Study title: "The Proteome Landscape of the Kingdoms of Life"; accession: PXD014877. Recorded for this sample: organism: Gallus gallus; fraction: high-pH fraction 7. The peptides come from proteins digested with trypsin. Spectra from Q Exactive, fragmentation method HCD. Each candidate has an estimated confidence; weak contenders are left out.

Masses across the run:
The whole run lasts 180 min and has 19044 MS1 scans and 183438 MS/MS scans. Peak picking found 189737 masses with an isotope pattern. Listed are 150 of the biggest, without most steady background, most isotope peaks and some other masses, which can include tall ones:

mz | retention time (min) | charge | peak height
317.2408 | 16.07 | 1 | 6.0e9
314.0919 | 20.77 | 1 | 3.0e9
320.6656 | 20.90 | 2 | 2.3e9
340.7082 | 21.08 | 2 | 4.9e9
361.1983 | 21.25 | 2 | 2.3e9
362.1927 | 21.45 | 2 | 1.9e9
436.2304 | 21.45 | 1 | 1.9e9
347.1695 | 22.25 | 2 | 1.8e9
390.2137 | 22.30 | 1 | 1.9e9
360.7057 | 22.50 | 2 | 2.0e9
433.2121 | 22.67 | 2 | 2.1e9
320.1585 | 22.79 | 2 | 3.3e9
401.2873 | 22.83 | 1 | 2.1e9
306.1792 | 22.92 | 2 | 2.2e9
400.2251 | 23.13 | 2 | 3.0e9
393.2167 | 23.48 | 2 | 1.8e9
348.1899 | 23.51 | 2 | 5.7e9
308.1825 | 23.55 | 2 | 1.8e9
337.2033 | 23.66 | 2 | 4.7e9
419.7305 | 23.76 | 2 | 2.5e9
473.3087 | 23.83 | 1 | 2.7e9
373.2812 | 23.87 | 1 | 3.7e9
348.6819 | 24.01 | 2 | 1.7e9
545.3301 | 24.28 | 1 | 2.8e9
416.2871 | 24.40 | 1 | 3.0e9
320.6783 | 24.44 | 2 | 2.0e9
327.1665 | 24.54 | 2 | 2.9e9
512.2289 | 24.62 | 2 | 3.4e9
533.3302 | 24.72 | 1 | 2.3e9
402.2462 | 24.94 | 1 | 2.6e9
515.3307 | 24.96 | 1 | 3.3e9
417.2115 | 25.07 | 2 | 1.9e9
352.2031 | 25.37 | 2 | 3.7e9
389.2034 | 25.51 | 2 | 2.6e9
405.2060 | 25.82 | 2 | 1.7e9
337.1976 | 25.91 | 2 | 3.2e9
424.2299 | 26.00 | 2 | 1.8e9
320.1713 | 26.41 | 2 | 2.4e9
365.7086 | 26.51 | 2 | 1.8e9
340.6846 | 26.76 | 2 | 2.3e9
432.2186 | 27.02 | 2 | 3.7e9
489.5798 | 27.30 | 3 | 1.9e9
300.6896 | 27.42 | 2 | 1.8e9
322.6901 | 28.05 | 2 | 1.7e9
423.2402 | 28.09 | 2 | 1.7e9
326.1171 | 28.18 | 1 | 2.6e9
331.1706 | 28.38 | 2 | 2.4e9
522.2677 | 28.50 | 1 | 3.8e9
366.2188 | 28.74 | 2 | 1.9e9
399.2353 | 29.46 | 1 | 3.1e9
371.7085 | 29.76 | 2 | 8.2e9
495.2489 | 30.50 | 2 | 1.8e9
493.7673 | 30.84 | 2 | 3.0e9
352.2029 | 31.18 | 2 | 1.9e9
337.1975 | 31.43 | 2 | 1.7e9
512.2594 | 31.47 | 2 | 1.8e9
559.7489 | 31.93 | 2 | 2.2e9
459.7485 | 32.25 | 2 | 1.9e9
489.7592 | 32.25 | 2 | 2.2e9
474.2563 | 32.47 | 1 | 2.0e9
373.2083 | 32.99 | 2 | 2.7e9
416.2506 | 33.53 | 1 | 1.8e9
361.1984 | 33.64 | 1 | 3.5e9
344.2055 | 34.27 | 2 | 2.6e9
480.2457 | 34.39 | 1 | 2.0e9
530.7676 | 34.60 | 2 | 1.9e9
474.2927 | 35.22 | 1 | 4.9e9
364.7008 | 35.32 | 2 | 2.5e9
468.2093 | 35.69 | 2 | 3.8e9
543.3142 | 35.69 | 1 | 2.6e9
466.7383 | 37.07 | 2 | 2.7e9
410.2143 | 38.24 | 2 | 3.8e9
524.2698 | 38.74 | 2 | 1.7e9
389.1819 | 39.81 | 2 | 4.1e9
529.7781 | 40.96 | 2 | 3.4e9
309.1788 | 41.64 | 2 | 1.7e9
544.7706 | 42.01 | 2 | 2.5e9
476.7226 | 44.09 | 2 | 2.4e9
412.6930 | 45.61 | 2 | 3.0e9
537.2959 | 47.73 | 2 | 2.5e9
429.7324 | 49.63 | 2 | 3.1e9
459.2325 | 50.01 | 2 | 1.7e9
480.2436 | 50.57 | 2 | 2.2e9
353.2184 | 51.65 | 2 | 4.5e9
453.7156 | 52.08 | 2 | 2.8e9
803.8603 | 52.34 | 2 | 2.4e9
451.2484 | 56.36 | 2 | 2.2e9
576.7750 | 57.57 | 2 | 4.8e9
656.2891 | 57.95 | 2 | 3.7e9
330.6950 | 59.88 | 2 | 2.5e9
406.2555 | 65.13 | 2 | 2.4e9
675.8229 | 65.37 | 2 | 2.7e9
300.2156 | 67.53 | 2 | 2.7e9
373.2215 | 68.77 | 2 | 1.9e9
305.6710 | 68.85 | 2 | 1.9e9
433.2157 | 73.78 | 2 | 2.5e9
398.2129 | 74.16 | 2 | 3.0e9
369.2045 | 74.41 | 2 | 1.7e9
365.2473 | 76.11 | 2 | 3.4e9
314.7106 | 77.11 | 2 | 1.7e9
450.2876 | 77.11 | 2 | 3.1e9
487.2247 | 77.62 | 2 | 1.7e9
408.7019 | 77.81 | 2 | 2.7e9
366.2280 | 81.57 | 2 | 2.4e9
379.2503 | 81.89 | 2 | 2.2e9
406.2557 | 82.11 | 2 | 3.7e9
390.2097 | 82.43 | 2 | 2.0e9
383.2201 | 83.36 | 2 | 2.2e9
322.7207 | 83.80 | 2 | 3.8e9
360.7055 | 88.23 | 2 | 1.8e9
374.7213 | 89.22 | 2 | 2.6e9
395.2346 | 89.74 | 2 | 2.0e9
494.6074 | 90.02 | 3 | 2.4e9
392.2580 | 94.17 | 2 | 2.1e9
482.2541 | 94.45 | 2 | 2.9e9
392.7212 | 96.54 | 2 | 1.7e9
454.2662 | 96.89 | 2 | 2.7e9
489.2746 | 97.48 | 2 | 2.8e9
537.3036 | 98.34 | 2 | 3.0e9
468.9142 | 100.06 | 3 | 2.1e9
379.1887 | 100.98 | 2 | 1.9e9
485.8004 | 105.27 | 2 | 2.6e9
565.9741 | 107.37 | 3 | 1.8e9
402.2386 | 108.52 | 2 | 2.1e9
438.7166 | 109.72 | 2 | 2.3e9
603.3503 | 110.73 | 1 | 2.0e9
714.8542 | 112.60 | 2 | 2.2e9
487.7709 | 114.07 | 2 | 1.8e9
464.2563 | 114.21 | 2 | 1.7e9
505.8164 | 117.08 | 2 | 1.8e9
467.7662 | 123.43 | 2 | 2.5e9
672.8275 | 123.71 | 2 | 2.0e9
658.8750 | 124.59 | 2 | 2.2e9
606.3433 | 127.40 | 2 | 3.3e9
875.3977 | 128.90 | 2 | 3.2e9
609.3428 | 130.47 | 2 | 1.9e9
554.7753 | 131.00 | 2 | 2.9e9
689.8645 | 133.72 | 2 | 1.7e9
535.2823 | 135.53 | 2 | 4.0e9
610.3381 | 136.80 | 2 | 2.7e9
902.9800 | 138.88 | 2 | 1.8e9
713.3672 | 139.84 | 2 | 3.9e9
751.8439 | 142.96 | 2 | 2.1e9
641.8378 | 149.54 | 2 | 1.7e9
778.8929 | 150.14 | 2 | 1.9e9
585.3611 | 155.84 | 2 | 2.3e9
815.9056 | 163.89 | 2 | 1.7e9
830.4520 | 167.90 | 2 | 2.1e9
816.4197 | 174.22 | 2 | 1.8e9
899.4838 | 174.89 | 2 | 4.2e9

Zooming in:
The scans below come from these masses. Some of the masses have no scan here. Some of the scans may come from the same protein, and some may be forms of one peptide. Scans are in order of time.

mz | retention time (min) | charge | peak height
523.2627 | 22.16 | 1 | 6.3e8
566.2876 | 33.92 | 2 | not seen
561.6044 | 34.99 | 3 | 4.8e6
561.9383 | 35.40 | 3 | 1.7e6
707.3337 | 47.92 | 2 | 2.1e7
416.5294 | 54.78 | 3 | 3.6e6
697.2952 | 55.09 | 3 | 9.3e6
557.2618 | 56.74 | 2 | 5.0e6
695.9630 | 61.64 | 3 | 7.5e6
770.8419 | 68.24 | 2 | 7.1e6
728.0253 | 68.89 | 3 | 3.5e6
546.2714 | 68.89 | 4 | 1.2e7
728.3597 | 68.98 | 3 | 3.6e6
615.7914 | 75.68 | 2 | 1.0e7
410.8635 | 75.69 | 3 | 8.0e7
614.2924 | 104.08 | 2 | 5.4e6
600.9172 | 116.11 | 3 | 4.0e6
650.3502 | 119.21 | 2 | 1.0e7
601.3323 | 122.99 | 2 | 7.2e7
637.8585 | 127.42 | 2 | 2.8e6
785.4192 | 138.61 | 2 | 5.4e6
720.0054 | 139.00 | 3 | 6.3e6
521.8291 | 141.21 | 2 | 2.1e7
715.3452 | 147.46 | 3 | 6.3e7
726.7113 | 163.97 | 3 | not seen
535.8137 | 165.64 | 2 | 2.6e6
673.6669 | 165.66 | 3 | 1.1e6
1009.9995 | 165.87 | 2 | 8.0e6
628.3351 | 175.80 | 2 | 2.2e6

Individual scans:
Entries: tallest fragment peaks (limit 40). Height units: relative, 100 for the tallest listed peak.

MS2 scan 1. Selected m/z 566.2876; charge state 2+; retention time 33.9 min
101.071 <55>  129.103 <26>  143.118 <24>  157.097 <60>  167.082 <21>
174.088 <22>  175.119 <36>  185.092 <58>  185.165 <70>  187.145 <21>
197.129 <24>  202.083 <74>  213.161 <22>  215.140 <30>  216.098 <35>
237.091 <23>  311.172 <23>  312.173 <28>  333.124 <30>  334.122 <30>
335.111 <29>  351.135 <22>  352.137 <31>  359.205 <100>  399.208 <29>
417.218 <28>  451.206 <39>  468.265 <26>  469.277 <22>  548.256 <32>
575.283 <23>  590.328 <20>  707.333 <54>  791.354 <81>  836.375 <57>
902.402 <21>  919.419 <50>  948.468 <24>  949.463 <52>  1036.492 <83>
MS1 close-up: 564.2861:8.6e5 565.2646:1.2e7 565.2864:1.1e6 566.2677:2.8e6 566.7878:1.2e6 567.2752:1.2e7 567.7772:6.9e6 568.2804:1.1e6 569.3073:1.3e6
Shortlist:
* VLQSETDPSR, probability 0.99
Source protein: 2',5'-phosphodiesterase 12 (PDE12, A0A8V1A6Z8)
Identified fragments:
- y3, 359.205
- y7, 791.354
- a2, 185.165
- Q immonium, 101.071
- y8, 919.419
- y8-H2O^2, 451.206
- y1, 175.119
- y5, 575.283
- b2, 213.161
- y8-NH3, 902.402

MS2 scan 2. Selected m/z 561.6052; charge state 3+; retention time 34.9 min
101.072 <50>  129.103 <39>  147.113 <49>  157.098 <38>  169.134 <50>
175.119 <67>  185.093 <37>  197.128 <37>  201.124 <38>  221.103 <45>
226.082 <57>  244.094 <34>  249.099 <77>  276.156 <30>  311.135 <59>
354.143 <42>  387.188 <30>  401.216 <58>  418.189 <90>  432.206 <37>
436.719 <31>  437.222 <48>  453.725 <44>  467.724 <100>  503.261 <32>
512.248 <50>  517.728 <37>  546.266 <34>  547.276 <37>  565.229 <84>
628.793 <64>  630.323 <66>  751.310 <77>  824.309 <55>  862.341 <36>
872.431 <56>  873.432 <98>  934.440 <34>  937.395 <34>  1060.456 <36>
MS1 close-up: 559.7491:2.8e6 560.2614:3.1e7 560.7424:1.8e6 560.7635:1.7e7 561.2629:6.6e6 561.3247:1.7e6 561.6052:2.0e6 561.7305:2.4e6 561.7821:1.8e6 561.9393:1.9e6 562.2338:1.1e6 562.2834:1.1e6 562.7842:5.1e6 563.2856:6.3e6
Shortlist:
* QAQVPVSSEHSEGAEK, probability 0.85
Source protein: KAT8 regulatory NSL complex subunit 3 (KANSL3, H9L0K6)
Identified fragments:
- y12^2, 628.793
- b3-NH3, 311.135
- a1, 101.072
- y1, 147.113
- y1-H2O, 129.103
- y10, 1060.456
- y2, 276.156
- y4-NH3, 387.188

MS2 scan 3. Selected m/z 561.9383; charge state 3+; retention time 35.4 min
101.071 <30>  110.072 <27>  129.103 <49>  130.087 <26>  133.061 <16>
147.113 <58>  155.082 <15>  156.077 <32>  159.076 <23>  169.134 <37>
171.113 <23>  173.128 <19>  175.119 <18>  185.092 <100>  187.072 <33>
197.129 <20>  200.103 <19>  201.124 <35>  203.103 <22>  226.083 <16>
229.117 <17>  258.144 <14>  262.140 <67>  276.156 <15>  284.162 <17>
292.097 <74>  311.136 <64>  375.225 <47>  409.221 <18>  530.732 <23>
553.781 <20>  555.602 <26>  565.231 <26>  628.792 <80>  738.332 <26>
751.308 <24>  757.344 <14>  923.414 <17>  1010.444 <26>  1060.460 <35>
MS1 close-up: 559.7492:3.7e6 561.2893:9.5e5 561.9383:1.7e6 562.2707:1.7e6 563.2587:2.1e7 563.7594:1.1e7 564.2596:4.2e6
Shortlist:
* QAQVPVSSEHSEGAEK isolated at M+1, probability 0.90
Source protein: KAT8 regulatory NSL complex subunit 3 (KANSL3, H9L0K6)
Identified fragments:
- y12^2, 628.792
- b3-NH3, 311.136
- y1, 147.113
- y1-H2O, 129.103
- y10, 1060.460
- a1, 101.071
- H immonium, 110.072
- precursor-H2O^3, 555.602
- y1-NH3, 130.087
- y10^2, 530.732
- b2, 200.103
- b4-H2O, 409.221
- int PVS, 284.162
- y2, 276.156
- y2-H2O, 258.144
- y7, 757.344

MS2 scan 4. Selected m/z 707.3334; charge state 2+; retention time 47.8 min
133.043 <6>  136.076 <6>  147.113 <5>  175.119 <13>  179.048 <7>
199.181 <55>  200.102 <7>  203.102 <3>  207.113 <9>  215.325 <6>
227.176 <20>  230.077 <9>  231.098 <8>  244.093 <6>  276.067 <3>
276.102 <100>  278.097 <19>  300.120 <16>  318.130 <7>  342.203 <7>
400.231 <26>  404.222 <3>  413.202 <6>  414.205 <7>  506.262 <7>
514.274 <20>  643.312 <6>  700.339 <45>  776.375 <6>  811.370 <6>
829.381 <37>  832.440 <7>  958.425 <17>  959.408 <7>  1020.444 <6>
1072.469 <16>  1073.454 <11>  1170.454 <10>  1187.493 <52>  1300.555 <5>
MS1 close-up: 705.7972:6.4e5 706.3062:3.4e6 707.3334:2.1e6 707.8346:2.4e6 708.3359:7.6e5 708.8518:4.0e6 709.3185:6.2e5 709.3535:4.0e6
Shortlist:
* LLDNEEGENPQR, probability 0.99
Source protein: Mediator complex subunit 12 (MED12, A0A8V0Z691)
Identified fragments:
- a2, 199.181
- y10, 1187.493
- y6, 700.339
- y7, 829.381
- y3, 400.231
- b2, 227.176
- y4, 514.274
- y8, 958.425
- y9, 1072.469
- y1, 175.119
- int DN, 230.077
- b3, 342.203
- y5, 643.312
- int NE, 244.093
- y7-H2O, 811.370

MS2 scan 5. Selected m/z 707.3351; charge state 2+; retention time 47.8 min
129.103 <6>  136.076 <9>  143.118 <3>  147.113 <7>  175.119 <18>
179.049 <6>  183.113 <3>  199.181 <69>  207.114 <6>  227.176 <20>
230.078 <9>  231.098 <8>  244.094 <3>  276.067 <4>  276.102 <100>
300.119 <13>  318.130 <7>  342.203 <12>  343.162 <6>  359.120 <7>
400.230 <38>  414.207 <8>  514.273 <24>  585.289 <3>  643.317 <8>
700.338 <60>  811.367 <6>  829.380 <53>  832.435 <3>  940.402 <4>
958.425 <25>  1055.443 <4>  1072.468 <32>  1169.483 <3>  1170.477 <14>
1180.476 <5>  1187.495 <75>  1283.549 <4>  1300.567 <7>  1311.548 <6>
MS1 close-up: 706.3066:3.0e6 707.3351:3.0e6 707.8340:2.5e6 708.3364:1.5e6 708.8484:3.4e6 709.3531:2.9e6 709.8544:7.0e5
Same precursor as scan 4 and at about the same time. Recurring here: scan 4's y3, y4, y5, y6, y7, y8, y9 and y10.
Shortlist:
* LLDNEEGENPQR, probability 0.99
Source protein: Mediator complex subunit 12 (MED12, A0A8V0Z691)
Identified fragments:
- y10, 1187.495
- a2, 199.181
- y6, 700.338
- y7, 829.380
- y3, 400.230
- y9, 1072.468
- y8, 958.425
- y4, 514.273
- b2, 227.176
- y1, 175.119
- y10-NH3, 1170.477
- b3, 342.203
- int DN, 230.078
- y5, 643.317
- int DNE, 359.120
- y11, 1300.567
- int LDN, 343.162
- y7-H2O, 811.367
- y9-NH3, 1055.443
- y11-NH3, 1283.549
- b5, 585.289
- int NE, 244.094
- y10-H2O, 1169.483

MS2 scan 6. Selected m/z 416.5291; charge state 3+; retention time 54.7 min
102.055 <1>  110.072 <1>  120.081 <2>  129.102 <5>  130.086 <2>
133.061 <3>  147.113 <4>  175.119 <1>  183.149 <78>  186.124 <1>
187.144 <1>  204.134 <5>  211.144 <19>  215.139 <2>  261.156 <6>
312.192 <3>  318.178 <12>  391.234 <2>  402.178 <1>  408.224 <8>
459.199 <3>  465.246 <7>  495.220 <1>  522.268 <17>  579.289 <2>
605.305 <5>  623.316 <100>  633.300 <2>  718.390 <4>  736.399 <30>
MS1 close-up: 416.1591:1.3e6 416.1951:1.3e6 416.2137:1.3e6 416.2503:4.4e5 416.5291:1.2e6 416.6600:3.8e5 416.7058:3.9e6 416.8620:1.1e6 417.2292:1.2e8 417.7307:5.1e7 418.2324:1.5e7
Shortlist:
* C[Carbamidomethyl]NM[Oxidation]PLSHPFK isolated at M+1, probability 0.25
Source protein: 2',5'-phosphodiesterase 12 (PDE12, A0A8V1A6Z8), if the peptide is right
Identified fragments:
- y1-H2O, 129.102
- y1, 147.113
- F immonium, 120.081
- y1-NH3, 130.086
- y3, 391.234
- H immonium, 110.072

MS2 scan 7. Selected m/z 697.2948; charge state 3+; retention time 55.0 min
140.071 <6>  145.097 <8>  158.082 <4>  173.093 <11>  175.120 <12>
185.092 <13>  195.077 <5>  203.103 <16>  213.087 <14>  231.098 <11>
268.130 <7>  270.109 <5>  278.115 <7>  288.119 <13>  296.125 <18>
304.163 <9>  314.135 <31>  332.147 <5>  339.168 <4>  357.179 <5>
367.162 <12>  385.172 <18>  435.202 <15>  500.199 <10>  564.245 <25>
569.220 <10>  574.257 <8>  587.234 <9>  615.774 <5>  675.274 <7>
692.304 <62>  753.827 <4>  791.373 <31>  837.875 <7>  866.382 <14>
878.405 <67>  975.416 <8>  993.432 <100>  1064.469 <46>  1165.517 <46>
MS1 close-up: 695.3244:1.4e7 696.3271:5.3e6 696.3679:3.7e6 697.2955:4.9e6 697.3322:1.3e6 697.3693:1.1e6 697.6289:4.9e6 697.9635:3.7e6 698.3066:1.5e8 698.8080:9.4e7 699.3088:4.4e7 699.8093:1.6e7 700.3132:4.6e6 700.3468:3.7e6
Shortlist:
* GDGEGPAW[Trp->Kynurenin]EEEREPEGGER, probability 0.35
Source protein: 2',5'-phosphodiesterase 12 (PDE12, A0A8V1A6Z8), if the peptide is right
Identified fragments:
- y15^2, 866.382
- y1, 175.120
- y2, 304.163
- y14^2, 837.875
- y12^2, 753.827

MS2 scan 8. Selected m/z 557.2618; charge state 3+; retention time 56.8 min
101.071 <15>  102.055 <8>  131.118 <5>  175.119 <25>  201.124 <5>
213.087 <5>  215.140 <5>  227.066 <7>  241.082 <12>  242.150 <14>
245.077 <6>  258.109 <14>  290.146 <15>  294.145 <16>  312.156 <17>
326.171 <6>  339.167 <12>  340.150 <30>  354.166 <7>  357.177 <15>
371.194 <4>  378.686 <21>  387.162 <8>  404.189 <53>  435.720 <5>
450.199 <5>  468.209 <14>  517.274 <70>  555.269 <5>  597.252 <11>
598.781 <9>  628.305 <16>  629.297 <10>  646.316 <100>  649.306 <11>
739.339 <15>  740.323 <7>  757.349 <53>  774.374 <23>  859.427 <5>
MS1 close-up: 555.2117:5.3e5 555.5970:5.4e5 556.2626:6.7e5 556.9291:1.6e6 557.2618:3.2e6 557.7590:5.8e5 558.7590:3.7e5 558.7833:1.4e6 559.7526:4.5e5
Shortlist:
* EEITSSEQEDAFRK isolated at M+1, probability 0.60
Source protein: Transmembrane 131 like (TMEM131L, A0A8V0YWD0), if the peptide is right
Identified fragments:
- Q immonium, 101.071
- b2-H2O, 241.082
- y11^2, 649.306
- y10^2, 598.781
- a1, 102.055
- b3-H2O, 354.166
- y9^2, 555.269

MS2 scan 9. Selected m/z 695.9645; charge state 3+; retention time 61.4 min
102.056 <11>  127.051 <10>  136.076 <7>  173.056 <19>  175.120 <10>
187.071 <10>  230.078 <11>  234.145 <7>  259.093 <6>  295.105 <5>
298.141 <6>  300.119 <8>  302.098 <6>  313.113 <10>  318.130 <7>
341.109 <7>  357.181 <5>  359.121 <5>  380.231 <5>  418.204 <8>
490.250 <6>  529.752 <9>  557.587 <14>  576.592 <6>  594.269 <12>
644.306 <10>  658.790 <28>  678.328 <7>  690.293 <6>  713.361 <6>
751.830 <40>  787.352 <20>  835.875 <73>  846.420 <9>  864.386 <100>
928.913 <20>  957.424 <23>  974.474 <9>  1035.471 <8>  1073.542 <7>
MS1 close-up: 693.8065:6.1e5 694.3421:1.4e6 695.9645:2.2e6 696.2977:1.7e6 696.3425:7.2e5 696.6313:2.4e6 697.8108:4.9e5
Shortlist:
* GDGEGPAWEEEREPEGGER, probability 0.99
Source protein: 2',5'-phosphodiesterase 12 (PDE12, A0A8V1A6Z8)
Identified fragments:
- y15^2, 864.386
- y14^2, 835.875
- y12^2, 751.830
- y11^2, 658.790
- y17^2, 957.424
- y13^2, 787.352
- y16^2, 928.913
- b2, 173.056
- y10^2, 594.269
- E immonium, 102.056
- b3, 230.078
- int GE, 187.071
- y6, 644.306
- y1, 175.120
- y9^2, 529.752
- y4, 418.204
- b4-H2O, 341.109
- precursor-NH3^3, 690.293
- int EE, 259.093
- int DGE, 302.098
- b4, 359.121

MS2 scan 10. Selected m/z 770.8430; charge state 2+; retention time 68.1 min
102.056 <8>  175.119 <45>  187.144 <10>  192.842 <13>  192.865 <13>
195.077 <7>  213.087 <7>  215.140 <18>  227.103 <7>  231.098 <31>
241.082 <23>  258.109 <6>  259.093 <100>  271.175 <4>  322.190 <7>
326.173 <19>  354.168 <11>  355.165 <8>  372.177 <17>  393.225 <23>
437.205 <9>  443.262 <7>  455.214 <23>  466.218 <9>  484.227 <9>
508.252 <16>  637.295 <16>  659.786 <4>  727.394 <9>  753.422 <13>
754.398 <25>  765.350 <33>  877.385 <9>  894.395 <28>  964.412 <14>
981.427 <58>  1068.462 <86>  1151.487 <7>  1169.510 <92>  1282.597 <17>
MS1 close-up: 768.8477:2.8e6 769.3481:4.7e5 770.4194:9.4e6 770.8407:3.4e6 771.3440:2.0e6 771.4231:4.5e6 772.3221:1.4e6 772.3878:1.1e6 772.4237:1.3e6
Shortlist:
* EEITSSEQEDAFR, probability 0.99
Source protein: Transmembrane 131 like (TMEM131L, A0A8V0YWD0)
Identified fragments:
- b2, 259.093
- y10, 1169.510
- y9, 1068.462
- y8, 981.427
- y1, 175.119
- y6, 765.350
- a2, 231.098
- y7, 894.395
- b2-H2O, 241.082
- b4-H2O, 455.214
- y3, 393.225
- int IT, 215.140
- y11, 1282.597
- b3, 372.177
- y5, 637.295
- y4, 508.252
- b3-H2O, 354.168
- int IT-CO, 187.144
- a1, 102.056
- y2, 322.190
- int EQ, 258.109

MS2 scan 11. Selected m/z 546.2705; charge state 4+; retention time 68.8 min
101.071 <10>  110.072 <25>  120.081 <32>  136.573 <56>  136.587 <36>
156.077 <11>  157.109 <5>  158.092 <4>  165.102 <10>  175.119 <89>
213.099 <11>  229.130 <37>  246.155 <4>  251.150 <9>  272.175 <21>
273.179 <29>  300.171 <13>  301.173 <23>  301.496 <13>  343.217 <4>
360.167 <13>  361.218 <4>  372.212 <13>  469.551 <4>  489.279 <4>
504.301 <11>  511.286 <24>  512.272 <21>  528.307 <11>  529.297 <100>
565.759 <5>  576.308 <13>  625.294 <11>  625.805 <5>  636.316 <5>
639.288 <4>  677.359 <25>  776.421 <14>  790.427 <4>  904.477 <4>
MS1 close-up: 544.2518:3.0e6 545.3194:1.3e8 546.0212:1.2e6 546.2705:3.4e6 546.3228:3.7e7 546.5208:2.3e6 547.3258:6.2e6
Shortlist:
* FQHLSHFDQHQVTSQVSR isolated at M+1, probability 0.90
Source protein: Mediator complex subunit 12 (MED12, A0A8V0Z691)
Identified fragments:
- y1, 175.119
- F immonium, 120.081
- H immonium, 110.072
- y6, 677.359
- y9-H2O^2, 512.272
- y7, 776.421
- y5, 576.308
- Q immonium, 101.071
- y1-H2O, 157.109
- y3, 361.218
- y1-NH3, 158.092
- y4, 489.279
- y8, 904.477
- b10^2, 639.288

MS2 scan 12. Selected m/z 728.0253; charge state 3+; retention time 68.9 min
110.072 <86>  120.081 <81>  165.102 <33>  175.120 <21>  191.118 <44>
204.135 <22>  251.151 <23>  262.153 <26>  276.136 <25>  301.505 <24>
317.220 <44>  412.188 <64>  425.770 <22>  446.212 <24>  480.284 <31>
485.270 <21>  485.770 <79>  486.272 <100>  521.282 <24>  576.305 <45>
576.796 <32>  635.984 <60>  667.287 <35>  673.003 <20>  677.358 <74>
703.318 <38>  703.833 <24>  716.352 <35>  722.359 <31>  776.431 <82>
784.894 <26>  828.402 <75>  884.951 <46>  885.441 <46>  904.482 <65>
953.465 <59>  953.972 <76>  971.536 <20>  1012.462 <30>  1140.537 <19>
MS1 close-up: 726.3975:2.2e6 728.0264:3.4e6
Shortlist:
* FQHLSHFDQHQVTSQVSR isolated at M+1, probability 0.99
Source protein: Mediator complex subunit 12 (MED12, A0A8V0Z691)
Identified fragments:
- H immonium, 110.072
- y7, 776.431
- F immonium, 120.081
- y16^2 M+1, 953.972
- y14^2, 828.402
- y6, 677.358
- y8, 904.482
- y16^3, 635.984
- y16^2, 953.465
- y15^2, 884.951
- y5, 576.305
- b11^2, 703.318
- y12^2, 716.352
- y10-NH3^2, 576.796
- b8, 1012.462
- y2, 262.153
- y13^2, 784.894
- b2, 276.136
- y9^2, 521.282
- int HL, 251.151
- y1, 175.120
- b9, 1140.537

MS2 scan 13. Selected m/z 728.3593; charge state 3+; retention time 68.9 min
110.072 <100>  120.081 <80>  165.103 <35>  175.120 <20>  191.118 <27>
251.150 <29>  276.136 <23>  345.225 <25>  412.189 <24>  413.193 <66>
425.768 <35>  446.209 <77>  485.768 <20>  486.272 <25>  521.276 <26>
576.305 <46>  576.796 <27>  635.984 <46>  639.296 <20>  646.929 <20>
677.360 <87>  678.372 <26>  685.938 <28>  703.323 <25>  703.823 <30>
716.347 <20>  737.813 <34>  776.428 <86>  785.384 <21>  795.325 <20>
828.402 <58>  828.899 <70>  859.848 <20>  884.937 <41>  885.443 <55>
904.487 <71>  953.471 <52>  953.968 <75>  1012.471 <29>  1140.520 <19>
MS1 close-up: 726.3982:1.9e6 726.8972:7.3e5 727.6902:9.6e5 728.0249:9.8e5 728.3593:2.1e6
Shortlist:
* FQHLSHFDQHQVTSQVSR isolated at M+2, probability 0.99
Source protein: Mediator complex subunit 12 (MED12, A0A8V0Z691)
Identified fragments:
- H immonium, 110.072
- y6, 677.360
- y7, 776.428
- F immonium, 120.081
- y16^2 M+1, 953.968
- y8, 904.487
- y14^2 M+1, 828.899
- b3, 413.193
- y14^2, 828.402
- y15^2 M+1, 885.443
- y16^2, 953.471
- y16^3, 635.984
- y5, 576.305
- y15^2, 884.937
- b11^2 M+1, 703.823
- b8, 1012.471
- int HL, 251.150
- y10-NH3^2, 576.796
- y9^2, 521.276
- b11^2, 703.323
- b2, 276.136
- y1, 175.120
- y12^2, 716.347
- b10^2, 639.296
- b9, 1140.520

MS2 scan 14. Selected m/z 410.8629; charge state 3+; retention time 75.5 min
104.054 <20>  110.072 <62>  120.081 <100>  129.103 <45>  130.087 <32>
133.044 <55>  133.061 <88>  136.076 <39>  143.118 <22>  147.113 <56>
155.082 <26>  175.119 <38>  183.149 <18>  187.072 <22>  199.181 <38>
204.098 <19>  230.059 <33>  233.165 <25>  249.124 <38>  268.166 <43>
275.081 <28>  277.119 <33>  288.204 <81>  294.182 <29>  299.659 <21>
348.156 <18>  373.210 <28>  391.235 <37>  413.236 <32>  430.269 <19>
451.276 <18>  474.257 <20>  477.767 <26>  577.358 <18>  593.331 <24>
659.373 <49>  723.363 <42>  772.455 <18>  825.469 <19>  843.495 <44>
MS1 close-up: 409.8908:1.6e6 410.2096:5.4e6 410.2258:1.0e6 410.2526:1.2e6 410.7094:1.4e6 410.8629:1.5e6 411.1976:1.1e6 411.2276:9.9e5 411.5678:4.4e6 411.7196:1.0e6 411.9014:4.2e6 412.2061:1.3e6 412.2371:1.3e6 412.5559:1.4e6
Shortlist:
* C[Carbamidomethyl]NMPLSHPFK, probability 0.99
Source protein: 2',5'-phosphodiesterase 12 (PDE12, A0A8V1A6Z8)
Identified fragments:
- F immonium, 120.081
- H immonium, 110.072
- y1, 147.113
- a1, 133.044
- y1-H2O, 129.103
- y3, 391.235
- y7^2, 413.236
- y1-NH3, 130.087
- y2, 294.182
- b2, 275.081
- M immonium, 104.054
- y7, 825.469

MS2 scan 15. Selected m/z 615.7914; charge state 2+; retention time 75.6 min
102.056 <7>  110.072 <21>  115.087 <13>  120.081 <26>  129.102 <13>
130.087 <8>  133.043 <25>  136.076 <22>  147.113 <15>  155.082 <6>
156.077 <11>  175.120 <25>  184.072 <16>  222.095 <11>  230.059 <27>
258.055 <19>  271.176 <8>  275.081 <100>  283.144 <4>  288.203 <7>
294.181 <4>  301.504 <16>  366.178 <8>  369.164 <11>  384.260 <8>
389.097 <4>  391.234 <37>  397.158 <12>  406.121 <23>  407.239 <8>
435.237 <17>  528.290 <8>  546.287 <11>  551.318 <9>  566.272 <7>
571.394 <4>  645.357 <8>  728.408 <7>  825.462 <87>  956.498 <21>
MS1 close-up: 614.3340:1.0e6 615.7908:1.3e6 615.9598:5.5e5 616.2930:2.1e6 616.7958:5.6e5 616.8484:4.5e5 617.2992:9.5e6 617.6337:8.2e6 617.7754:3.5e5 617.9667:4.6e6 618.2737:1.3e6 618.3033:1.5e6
Same neutral mass as scan 14, in a different charge state and at about the same time. Shared peaks include scan 14's b2, y1, y2, y3 and y7.
Shortlist:
* C[Carbamidomethyl]NMPLSHPFK, probability 0.99
Source protein: 2',5'-phosphodiesterase 12 (PDE12, A0A8V1A6Z8)
Identified fragments:
- b2, 275.081
- y7, 825.462
- y3, 391.234
- F immonium, 120.081
- a1, 133.043
- b3, 406.121
- H immonium, 110.072
- y8, 956.498
- b2-NH3, 258.055
- int PLSH, 435.237
- y1, 147.113
- y1-H2O, 129.102
- y1-NH3, 130.087
- y4, 528.290
- y6, 728.408
- b3-NH3, 389.097
- y2, 294.181

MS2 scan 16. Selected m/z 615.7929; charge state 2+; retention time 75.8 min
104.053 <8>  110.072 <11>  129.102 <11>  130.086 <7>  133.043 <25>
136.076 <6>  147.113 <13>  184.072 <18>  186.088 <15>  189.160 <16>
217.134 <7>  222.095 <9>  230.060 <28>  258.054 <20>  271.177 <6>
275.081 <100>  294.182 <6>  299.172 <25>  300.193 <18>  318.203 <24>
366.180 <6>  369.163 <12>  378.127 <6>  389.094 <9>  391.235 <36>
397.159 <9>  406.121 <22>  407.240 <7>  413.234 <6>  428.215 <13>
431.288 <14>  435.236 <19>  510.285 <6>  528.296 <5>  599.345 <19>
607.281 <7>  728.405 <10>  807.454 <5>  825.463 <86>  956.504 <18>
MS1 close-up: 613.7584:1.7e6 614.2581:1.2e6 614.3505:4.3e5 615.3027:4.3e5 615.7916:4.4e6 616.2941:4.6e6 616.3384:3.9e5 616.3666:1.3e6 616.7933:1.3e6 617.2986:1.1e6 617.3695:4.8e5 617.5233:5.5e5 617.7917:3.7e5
Same precursor as scan 15 and at about the same time. Recurring here: scan 15's b3, y1, y2, y3, y4, y6, y7 and y8.
Shortlist:
* C[Carbamidomethyl]NMPLSHPFK, probability 0.99
Source protein: 2',5'-phosphodiesterase 12 (PDE12, A0A8V1A6Z8)
Identified fragments:
- b2, 275.081
- y7, 825.463
- y3, 391.235
- a1, 133.043
- b3, 406.121
- b2-NH3, 258.054
- int PLSH, 435.236
- y8, 956.504
- y1, 147.113
- H immonium, 110.072
- y1-H2O, 129.102
- y6, 728.405
- b3-NH3, 389.094
- M immonium, 104.053
- precursor-NH3^2, 607.281
- y1-NH3, 130.086
- y2, 294.182
- y7^2, 413.234
- y4-H2O, 510.285
- a3, 378.127
- y4, 528.296
- y7-H2O, 807.454

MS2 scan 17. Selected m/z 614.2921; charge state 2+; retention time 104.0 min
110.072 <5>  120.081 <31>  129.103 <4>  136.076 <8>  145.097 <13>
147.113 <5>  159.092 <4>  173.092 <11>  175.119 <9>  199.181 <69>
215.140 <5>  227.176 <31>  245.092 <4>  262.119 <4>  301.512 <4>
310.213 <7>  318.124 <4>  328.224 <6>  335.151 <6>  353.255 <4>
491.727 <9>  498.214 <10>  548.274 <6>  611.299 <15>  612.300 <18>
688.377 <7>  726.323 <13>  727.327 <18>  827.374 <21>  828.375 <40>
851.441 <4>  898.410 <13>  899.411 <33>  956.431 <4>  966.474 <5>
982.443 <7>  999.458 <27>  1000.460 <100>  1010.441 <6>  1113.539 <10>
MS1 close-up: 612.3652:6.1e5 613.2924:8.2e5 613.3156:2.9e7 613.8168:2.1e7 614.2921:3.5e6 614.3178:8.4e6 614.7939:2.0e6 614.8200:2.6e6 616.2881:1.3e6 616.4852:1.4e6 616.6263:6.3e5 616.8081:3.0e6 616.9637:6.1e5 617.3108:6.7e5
Shortlist:
* FNDYWNLQK, probability 0.85
Source protein: Putative lipid scramblase CLPTM1 (CLPTM1, O96005, Homo sapiens)
Identified fragments:
- F immonium, 120.081
- Y immonium, 136.076
- y5, 688.377
- y1, 147.113
- y7, 966.474
- b2, 262.119
- y1-H2O, 129.103
- y6, 851.441
- W immonium, 159.092
- b2-NH3, 245.092

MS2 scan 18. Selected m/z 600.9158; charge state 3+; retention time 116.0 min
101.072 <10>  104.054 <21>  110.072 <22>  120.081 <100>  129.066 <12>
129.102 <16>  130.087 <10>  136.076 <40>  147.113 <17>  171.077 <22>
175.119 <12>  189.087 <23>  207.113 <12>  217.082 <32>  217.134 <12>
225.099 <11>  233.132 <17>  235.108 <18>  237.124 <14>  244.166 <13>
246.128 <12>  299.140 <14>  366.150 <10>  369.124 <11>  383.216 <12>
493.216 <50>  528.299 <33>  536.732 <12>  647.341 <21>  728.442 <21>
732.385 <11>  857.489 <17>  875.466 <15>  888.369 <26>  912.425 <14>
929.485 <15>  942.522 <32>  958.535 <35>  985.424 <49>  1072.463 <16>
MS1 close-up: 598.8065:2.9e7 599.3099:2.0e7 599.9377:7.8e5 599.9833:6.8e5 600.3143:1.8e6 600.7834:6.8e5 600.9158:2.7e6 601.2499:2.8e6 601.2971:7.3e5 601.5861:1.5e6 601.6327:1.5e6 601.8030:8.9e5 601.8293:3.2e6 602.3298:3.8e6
Shortlist:
* TDFSMFSPPMHC[Carbamidomethyl]ESK, probability 0.90
Source protein: Mediator complex subunit 12 (MED12, A0A8V0Z691)
Identified fragments:
- F immonium, 120.081
- y8^2, 493.216
- y8, 985.424
- b2, 217.082
- y7, 888.369
- a2, 189.087
- H immonium, 110.072
- M immonium, 104.054
- int FS, 235.108
- y1, 147.113
- y9, 1072.463
- y1-H2O, 129.102
- int FS-CO, 207.113
- y9^2, 536.732
- int FSM, 366.150
- y1-NH3, 130.087

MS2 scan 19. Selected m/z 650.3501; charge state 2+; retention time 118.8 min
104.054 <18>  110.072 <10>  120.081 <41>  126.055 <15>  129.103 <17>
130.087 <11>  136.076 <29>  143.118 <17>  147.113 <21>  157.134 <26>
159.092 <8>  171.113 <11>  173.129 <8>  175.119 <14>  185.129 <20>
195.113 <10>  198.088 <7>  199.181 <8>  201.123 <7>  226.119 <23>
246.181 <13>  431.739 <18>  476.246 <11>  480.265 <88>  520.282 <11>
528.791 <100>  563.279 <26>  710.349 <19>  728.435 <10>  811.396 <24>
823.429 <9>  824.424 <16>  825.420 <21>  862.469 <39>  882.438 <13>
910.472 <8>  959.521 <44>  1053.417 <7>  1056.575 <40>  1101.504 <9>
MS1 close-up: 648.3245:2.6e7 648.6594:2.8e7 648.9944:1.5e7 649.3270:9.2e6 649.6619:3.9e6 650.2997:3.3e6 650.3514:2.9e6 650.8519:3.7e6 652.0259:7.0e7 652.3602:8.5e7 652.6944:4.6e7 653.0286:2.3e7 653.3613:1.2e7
Shortlist:
* GSVPPPLDQYVK, probability 0.90
Source protein: Putative lipid scramblase CLPTM1 (CLPTM1, O96005, Homo sapiens)
Identified fragments:
- y9^2, 528.791
- y8^2, 480.265
- y8, 959.521
- y9, 1056.575
- y7, 862.469
- Y immonium, 136.076
- b3-H2O, 226.119
- y1, 147.113
- y7^2, 431.739
- y1-H2O, 129.103
- y2, 246.181
- y1-NH3, 130.087
- y4-NH3, 520.282
- int PP, 195.113

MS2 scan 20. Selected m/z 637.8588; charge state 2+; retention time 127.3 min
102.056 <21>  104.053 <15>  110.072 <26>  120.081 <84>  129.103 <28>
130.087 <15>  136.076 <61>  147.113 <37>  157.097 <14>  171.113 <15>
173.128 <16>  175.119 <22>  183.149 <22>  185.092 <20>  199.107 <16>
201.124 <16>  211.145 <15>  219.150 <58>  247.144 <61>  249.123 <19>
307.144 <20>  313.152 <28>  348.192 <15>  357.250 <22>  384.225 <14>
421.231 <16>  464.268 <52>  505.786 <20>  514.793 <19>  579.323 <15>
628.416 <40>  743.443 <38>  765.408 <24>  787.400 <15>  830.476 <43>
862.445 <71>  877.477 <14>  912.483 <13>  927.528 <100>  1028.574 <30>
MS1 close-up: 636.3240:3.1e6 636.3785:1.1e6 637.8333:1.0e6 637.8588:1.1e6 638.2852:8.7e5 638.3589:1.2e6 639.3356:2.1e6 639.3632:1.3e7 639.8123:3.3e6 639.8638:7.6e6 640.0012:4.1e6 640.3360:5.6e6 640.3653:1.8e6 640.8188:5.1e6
Shortlist:
* VFTPSN[Deamidated]ALVGLR, probability 0.99
Source protein: 2',5'-phosphodiesterase 12 (PDE12, A0A8V1A6Z8)
Identified fragments:
- y9, 927.528
- F immonium, 120.081
- b2, 247.144
- a2, 219.150
- y9^2, 464.268
- y8, 830.476
- y6, 628.416
- y7, 743.443
- y10, 1028.574
- int VG-CO, 129.103
- y1, 175.119
- y10-H2O^2, 505.786
- int PS, 185.092
- int FT, 249.123
- y10^2, 514.793
- int TP, 199.107
- int GL, 171.113
- y11-H2O^2, 579.323
- b3, 348.192
- int VG, 157.097
- b9-H2O, 912.483

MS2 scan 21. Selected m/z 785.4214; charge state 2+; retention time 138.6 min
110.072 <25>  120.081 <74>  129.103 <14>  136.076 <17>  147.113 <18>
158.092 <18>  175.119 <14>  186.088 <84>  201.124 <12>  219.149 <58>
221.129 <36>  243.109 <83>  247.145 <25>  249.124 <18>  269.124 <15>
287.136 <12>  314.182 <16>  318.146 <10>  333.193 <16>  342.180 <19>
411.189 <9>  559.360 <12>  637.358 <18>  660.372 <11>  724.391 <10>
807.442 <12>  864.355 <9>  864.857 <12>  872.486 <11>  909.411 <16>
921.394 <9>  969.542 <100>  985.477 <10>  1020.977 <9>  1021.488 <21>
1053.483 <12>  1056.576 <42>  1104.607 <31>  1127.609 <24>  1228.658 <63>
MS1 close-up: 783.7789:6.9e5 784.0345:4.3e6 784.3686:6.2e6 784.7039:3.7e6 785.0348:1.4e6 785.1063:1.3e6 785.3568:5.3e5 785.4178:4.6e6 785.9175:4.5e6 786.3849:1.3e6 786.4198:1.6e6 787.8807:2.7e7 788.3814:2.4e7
Shortlist: unassigned

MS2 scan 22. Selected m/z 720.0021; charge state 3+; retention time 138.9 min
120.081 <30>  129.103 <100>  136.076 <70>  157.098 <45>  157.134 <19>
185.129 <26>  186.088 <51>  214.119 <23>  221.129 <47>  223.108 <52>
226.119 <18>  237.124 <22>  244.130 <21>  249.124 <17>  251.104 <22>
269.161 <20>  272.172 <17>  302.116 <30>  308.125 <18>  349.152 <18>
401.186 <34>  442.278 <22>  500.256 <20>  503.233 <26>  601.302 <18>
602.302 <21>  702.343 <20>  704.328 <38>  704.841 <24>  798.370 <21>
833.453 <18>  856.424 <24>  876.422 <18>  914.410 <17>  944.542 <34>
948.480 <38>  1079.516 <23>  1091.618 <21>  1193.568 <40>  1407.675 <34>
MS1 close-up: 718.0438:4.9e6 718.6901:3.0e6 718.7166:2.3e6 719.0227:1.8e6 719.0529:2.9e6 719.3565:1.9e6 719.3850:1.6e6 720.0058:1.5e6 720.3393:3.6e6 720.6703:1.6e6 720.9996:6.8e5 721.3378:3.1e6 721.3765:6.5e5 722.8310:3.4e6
Shortlist:
* GVSYGVGMPTDLLHHQAGSTM, probability 0.85
Source protein: Mediator complex subunit 12 (MED12, A0A8V0Z691)
Identified fragments:
- a2, 129.103
- Y immonium, 136.076
- b2, 157.098
- y13, 1407.675
- int GVG, 214.119
- precursor^2, 1079.516
- y2, 251.104
- b7-H2O, 602.302
- y15^2, 798.370
- b3, 244.130
- b3-H2O, 226.119
- int SYG, 308.125
- y17^2, 876.422

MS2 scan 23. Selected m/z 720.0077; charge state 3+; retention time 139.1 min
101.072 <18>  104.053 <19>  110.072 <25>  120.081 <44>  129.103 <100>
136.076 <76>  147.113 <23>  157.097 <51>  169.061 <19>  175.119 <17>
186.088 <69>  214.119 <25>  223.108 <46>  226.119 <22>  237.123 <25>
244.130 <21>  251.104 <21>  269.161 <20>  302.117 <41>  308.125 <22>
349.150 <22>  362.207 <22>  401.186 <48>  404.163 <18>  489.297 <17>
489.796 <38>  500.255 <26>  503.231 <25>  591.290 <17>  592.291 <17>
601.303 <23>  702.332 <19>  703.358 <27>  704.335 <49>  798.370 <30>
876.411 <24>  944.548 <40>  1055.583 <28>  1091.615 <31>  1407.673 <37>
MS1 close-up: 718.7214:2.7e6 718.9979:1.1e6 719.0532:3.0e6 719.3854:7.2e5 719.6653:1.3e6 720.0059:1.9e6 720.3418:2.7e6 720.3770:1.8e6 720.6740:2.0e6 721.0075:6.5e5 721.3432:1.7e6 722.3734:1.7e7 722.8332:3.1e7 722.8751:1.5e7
Same precursor as scan 22 and at about the same time. The peaks in common include scan 22's b2, b3, y2, y13, y15^2 and y17^2.
Shortlist:
* GVSYGVGMPTDLLHHQAGSTM, probability 0.90
Source protein: Mediator complex subunit 12 (MED12, A0A8V0Z691)
Identified fragments:
- a2, 129.103
- Y immonium, 136.076
- b2, 157.097
- y13^2, 704.335
- y13, 1407.673
- y15^2, 798.370
- int GVG, 214.119
- H immonium, 110.072
- y17^2, 876.411
- b3-H2O, 226.119
- int SYG, 308.125
- b3, 244.130
- y2, 251.104
- M immonium, 104.053
- Q immonium, 101.072

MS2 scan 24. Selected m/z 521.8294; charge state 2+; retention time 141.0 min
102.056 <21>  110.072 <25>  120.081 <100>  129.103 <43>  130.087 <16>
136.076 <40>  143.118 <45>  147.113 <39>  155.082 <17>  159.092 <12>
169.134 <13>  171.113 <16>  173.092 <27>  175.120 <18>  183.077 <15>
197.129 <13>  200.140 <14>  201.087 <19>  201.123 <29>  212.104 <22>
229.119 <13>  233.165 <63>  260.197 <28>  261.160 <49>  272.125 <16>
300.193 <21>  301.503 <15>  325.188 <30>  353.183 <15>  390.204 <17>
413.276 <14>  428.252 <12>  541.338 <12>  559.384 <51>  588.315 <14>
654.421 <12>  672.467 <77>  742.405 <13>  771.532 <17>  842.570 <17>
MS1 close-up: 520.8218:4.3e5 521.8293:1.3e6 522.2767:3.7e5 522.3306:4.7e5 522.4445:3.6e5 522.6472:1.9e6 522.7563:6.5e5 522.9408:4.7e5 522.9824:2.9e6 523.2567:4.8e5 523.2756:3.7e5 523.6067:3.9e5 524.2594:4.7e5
Shortlist:
* EAAVISVLIK, probability 0.99
Source protein: Mast cell immunoglobulin like receptor 1 (MILR1, A0A8V1AJM2)
Identified fragments:
- y6, 672.467
- y5, 559.384
- y1-H2O, 129.103
- y1, 147.113
- y2, 260.197
- a2, 173.092
- int VIS, 300.193
- a1, 102.056
- b2, 201.087
- y7, 771.532
- y8, 842.570
- b3, 272.125
- y1-NH3, 130.087
- b4-H2O, 353.183
- b2-H2O, 183.077
- y8-NH3^2, 413.276

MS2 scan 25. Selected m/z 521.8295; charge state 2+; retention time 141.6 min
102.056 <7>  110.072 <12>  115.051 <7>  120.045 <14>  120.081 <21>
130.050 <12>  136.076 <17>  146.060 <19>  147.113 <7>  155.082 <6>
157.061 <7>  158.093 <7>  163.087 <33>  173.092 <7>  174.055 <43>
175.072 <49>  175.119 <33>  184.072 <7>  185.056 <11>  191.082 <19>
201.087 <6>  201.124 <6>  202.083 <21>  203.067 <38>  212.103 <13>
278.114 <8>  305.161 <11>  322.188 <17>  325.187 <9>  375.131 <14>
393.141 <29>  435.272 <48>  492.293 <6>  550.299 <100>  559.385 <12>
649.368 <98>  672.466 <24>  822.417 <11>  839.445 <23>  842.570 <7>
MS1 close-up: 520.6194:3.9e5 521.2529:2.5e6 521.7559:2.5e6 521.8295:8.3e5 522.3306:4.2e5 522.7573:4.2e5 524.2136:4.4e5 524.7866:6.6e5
Shortlist:
* AEAVLIVVTK, probability 0.50
* EAAVISVLIK, probability 0.10
Identified fragments, assuming the first:
- y6, 672.466
- y5, 559.385
- y8, 842.570
- y1, 147.113
- E immonium, 102.056
- a2, 173.092
- b2, 201.087

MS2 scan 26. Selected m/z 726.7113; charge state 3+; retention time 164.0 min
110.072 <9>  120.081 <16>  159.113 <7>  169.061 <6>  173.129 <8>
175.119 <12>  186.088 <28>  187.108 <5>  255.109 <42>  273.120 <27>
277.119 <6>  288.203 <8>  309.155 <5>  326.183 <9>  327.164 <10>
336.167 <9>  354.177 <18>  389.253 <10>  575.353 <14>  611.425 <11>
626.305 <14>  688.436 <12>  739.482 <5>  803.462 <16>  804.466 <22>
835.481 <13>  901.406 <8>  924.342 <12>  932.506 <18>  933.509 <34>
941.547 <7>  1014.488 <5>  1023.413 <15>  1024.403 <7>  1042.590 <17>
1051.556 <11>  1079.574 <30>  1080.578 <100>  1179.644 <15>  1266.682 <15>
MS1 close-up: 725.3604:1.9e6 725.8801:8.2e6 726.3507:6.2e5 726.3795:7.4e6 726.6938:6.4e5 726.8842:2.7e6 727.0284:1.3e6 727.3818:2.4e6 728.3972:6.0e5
Shortlist:
* HDITFSEALLSEPLHAELR, probability 0.90
Source protein: 2',5'-phosphodiesterase 12 (PDE12, A0A8V1A6Z8)
Identified fragments:
- F immonium, 120.081
- y7, 835.481
- y1, 175.119
- y9, 1051.556
- H immonium, 110.072
- b8, 901.406
- y2, 288.203
- b9, 1014.488
Probably co-isolated: ANSVFEDLSVTLR (2+, m/z 725.88): b2 186.088, b3 273.120, y3 389.253, y5 575.353, y6 688.436, y7 803.462, y8 932.506, y9 1079.574

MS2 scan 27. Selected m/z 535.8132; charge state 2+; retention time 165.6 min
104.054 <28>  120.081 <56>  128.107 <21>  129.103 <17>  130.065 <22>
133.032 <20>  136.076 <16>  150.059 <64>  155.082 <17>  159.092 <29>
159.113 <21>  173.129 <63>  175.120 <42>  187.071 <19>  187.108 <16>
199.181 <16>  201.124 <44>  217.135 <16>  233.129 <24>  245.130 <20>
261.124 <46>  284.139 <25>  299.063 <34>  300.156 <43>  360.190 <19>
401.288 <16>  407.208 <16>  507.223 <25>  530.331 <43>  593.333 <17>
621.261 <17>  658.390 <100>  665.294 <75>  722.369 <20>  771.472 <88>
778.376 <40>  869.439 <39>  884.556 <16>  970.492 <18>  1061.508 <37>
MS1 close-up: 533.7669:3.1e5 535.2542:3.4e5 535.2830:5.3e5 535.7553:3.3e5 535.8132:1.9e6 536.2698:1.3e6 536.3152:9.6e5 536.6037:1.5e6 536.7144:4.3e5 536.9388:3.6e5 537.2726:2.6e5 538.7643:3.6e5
Shortlist:
* ADILQELIR, probability 0.95
* ADILDAALLR, probability 0.05
Source protein: Ankyrin repeat and SOCS box protein 1 (ASB1, A0A8V0YK86)
Identified fragments, assuming the first:
- y5, 658.390
- y6, 771.472
- y4, 530.331
- b3, 300.156
- y1, 175.120
- b2, 187.071
- y3, 401.288
- y7, 884.556
Probably co-isolated: VTFELFADK (2+, m/z 535.28): b2 201.124, y5 593.333, y6 722.369, y7 869.439, y8 970.492

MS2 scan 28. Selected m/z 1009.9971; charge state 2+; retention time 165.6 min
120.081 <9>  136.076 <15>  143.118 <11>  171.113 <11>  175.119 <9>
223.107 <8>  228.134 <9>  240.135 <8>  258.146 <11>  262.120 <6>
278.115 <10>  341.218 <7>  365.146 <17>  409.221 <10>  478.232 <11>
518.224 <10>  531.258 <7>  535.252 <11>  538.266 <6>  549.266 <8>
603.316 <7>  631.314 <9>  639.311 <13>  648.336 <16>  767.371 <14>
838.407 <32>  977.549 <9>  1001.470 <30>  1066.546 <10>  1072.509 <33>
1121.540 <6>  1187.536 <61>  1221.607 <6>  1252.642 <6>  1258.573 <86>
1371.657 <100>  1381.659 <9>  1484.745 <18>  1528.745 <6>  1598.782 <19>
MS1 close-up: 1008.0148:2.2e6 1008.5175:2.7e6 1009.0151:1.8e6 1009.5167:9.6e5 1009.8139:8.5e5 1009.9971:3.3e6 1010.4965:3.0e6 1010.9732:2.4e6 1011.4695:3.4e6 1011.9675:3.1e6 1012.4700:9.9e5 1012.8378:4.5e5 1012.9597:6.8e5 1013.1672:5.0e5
Shortlist:
* AVSYNILADAYAQTEFSR, probability 0.99
Source protein: 2',5'-phosphodiesterase 12 (PDE12, A0A8V1A6Z8)
Identified fragments:
- y12, 1371.657
- y11, 1258.573
- y10, 1187.536
- y9, 1072.509
- y7, 838.407
- y8, 1001.470
- y14, 1598.782
- y13, 1484.745
- int SYN, 365.146
- b6, 648.336
- Y immonium, 136.076
- y6, 767.371
- y5, 639.311
- int SYNI, 478.232
- b2, 171.113
- a2, 143.118
- b5, 535.252
- b3, 258.146
- b5-NH3, 518.224
- y3, 409.221
- int YN, 278.115
- b6-NH3, 631.314
- int NI, 228.134
- y1, 175.119
- F immonium, 120.081
- b3-H2O, 240.135
- int NIL, 341.218
- y4, 538.266

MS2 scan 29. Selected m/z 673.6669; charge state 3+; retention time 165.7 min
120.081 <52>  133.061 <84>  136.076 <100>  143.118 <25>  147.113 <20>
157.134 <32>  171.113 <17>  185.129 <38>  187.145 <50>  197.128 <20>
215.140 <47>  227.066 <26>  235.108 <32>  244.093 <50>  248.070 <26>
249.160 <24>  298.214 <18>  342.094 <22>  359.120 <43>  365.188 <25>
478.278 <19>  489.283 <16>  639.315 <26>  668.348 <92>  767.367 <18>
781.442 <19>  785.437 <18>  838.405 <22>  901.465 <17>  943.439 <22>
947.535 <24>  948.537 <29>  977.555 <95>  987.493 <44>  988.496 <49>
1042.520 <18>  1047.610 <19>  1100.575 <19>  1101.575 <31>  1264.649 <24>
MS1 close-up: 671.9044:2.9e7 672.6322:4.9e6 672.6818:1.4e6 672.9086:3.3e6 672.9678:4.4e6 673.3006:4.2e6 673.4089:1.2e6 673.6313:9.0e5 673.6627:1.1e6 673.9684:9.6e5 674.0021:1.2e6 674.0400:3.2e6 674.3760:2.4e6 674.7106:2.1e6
The same neutral mass as scan 28, in a different charge state and at about the same time. Recurring here: scan 28's b2, y5, y6 and y7.
Shortlist:
* AVSYNILADAYAQTEFSR, probability 0.60
Source protein: 2',5'-phosphodiesterase 12 (PDE12, A0A8V1A6Z8), if the peptide is right
Identified fragments:
- Y immonium, 136.076
- F immonium, 120.081
- y5, 639.315
- a2, 143.118
- y7, 838.405
- y6, 767.367
- b2, 171.113

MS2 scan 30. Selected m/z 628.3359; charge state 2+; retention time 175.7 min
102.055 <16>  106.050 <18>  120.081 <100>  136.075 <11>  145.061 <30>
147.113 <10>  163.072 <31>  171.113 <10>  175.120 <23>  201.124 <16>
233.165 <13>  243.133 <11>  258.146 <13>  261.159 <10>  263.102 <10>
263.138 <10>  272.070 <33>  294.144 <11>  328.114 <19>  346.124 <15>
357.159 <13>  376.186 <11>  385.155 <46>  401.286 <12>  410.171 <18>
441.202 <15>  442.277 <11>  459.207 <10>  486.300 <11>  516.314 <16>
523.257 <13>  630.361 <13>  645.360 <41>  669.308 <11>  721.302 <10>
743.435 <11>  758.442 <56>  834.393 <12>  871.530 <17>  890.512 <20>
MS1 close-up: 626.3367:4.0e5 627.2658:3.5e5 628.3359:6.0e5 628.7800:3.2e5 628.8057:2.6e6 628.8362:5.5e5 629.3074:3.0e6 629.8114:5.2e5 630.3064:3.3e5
Shortlist:
* [Gln->pyro-Glu]-QC[Carbamidomethyl]LLLEDLIR, probability 0.90
Source protein: Mediator complex subunit 12 (MED12, A0A8V0Z691)
Identified fragments:
- y6, 758.442
- b3, 385.155
- y5, 645.360
- b2, 272.070
- y1, 175.120
- y7, 871.530
- y4, 516.314
- E immonium, 102.055
- a3, 357.159
- y3, 401.286

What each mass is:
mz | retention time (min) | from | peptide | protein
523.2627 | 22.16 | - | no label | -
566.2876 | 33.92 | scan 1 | VLQSETDPSR | PDE12
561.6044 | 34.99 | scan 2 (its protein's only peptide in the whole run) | QAQVPVSSEHSEGAEK | KANSL3 (rests on one peptide)
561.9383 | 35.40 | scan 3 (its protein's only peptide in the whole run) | QAQVPVSSEHSEGAEK isolated at M+1 | KANSL3 (rests on one peptide)
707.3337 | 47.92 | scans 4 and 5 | LLDNEEGENPQR | MED12
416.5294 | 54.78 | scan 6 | C[Carbamidomethyl]NM[Oxidation]PLSHPFK isolated at M+1 (only a guess) | PDE12, if the peptide is right
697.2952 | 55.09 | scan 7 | GDGEGPAW[Trp->Kynurenin]EEEREPEGGER (only a guess) | PDE12, if the peptide is right
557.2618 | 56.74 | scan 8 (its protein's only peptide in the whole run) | EEITSSEQEDAFRK isolated at M+1 (uncertain) | TMEM131L, if the peptide is right (rests on one peptide)
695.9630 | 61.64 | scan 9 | GDGEGPAWEEEREPEGGER | PDE12
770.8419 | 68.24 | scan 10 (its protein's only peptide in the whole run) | EEITSSEQEDAFR | TMEM131L (rests on one peptide)
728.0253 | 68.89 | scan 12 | FQHLSHFDQHQVTSQVSR isolated at M+1 | MED12
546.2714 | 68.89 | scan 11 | FQHLSHFDQHQVTSQVSR isolated at M+1 | MED12
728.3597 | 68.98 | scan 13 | FQHLSHFDQHQVTSQVSR isolated at M+2 | MED12
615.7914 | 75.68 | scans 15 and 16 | C[Carbamidomethyl]NMPLSHPFK | PDE12
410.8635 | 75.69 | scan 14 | C[Carbamidomethyl]NMPLSHPFK | PDE12
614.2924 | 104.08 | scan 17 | FNDYWNLQK | CLPTM1
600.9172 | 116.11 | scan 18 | TDFSMFSPPMHC[Carbamidomethyl]ESK | MED12
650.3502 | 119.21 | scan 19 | GSVPPPLDQYVK | CLPTM1
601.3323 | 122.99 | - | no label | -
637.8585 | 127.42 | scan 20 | VFTPSN[Deamidated]ALVGLR | PDE12
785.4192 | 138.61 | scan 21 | no label | -
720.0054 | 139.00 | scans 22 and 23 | GVSYGVGMPTDLLHHQAGSTM | MED12
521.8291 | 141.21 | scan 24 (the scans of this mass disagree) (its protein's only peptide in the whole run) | EAAVISVLIK | MILR1 (rests on one peptide)
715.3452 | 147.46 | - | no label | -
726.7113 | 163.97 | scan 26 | HDITFSEALLSEPLHAELR | PDE12
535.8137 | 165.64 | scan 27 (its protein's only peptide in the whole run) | ADILQELIR | ASB1 (rests on one peptide)
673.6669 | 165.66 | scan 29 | AVSYNILADAYAQTEFSR (uncertain) | PDE12, if the peptide is right
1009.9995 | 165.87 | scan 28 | AVSYNILADAYAQTEFSR | PDE12
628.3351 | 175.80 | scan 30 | [Gln->pyro-Glu]-QC[Carbamidomethyl]LLLEDLIR | MED12

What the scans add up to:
- Scans 1, 9, 14, 15, 16, 20, 26 and 28: 6 peptides of 2',5'-phosphodiesterase 12 (PDE12, A0A8V1A6Z8). These scans cover residues 187-217, 270-287, 372-390, 414-423 and 505-514 of its 584 residues. Scans 6, 7 and 29 may belong here too.
- Scans 4, 5, 11, 12, 13, 18, 22, 23 and 30: 5 peptides of Mediator complex subunit 12 (MED12, A0A8V0Z691). These scans cover residues 681-695, 816-833, 1122-1131, 1309-1320 and 1798-1818 of its 2174 residues.
- Scans 17 and 19: 2 peptides of Putative lipid scramblase CLPTM1 (CLPTM1, O96005, Homo sapiens). These scans cover residues 256-267 and 281-289 of its 669 residues.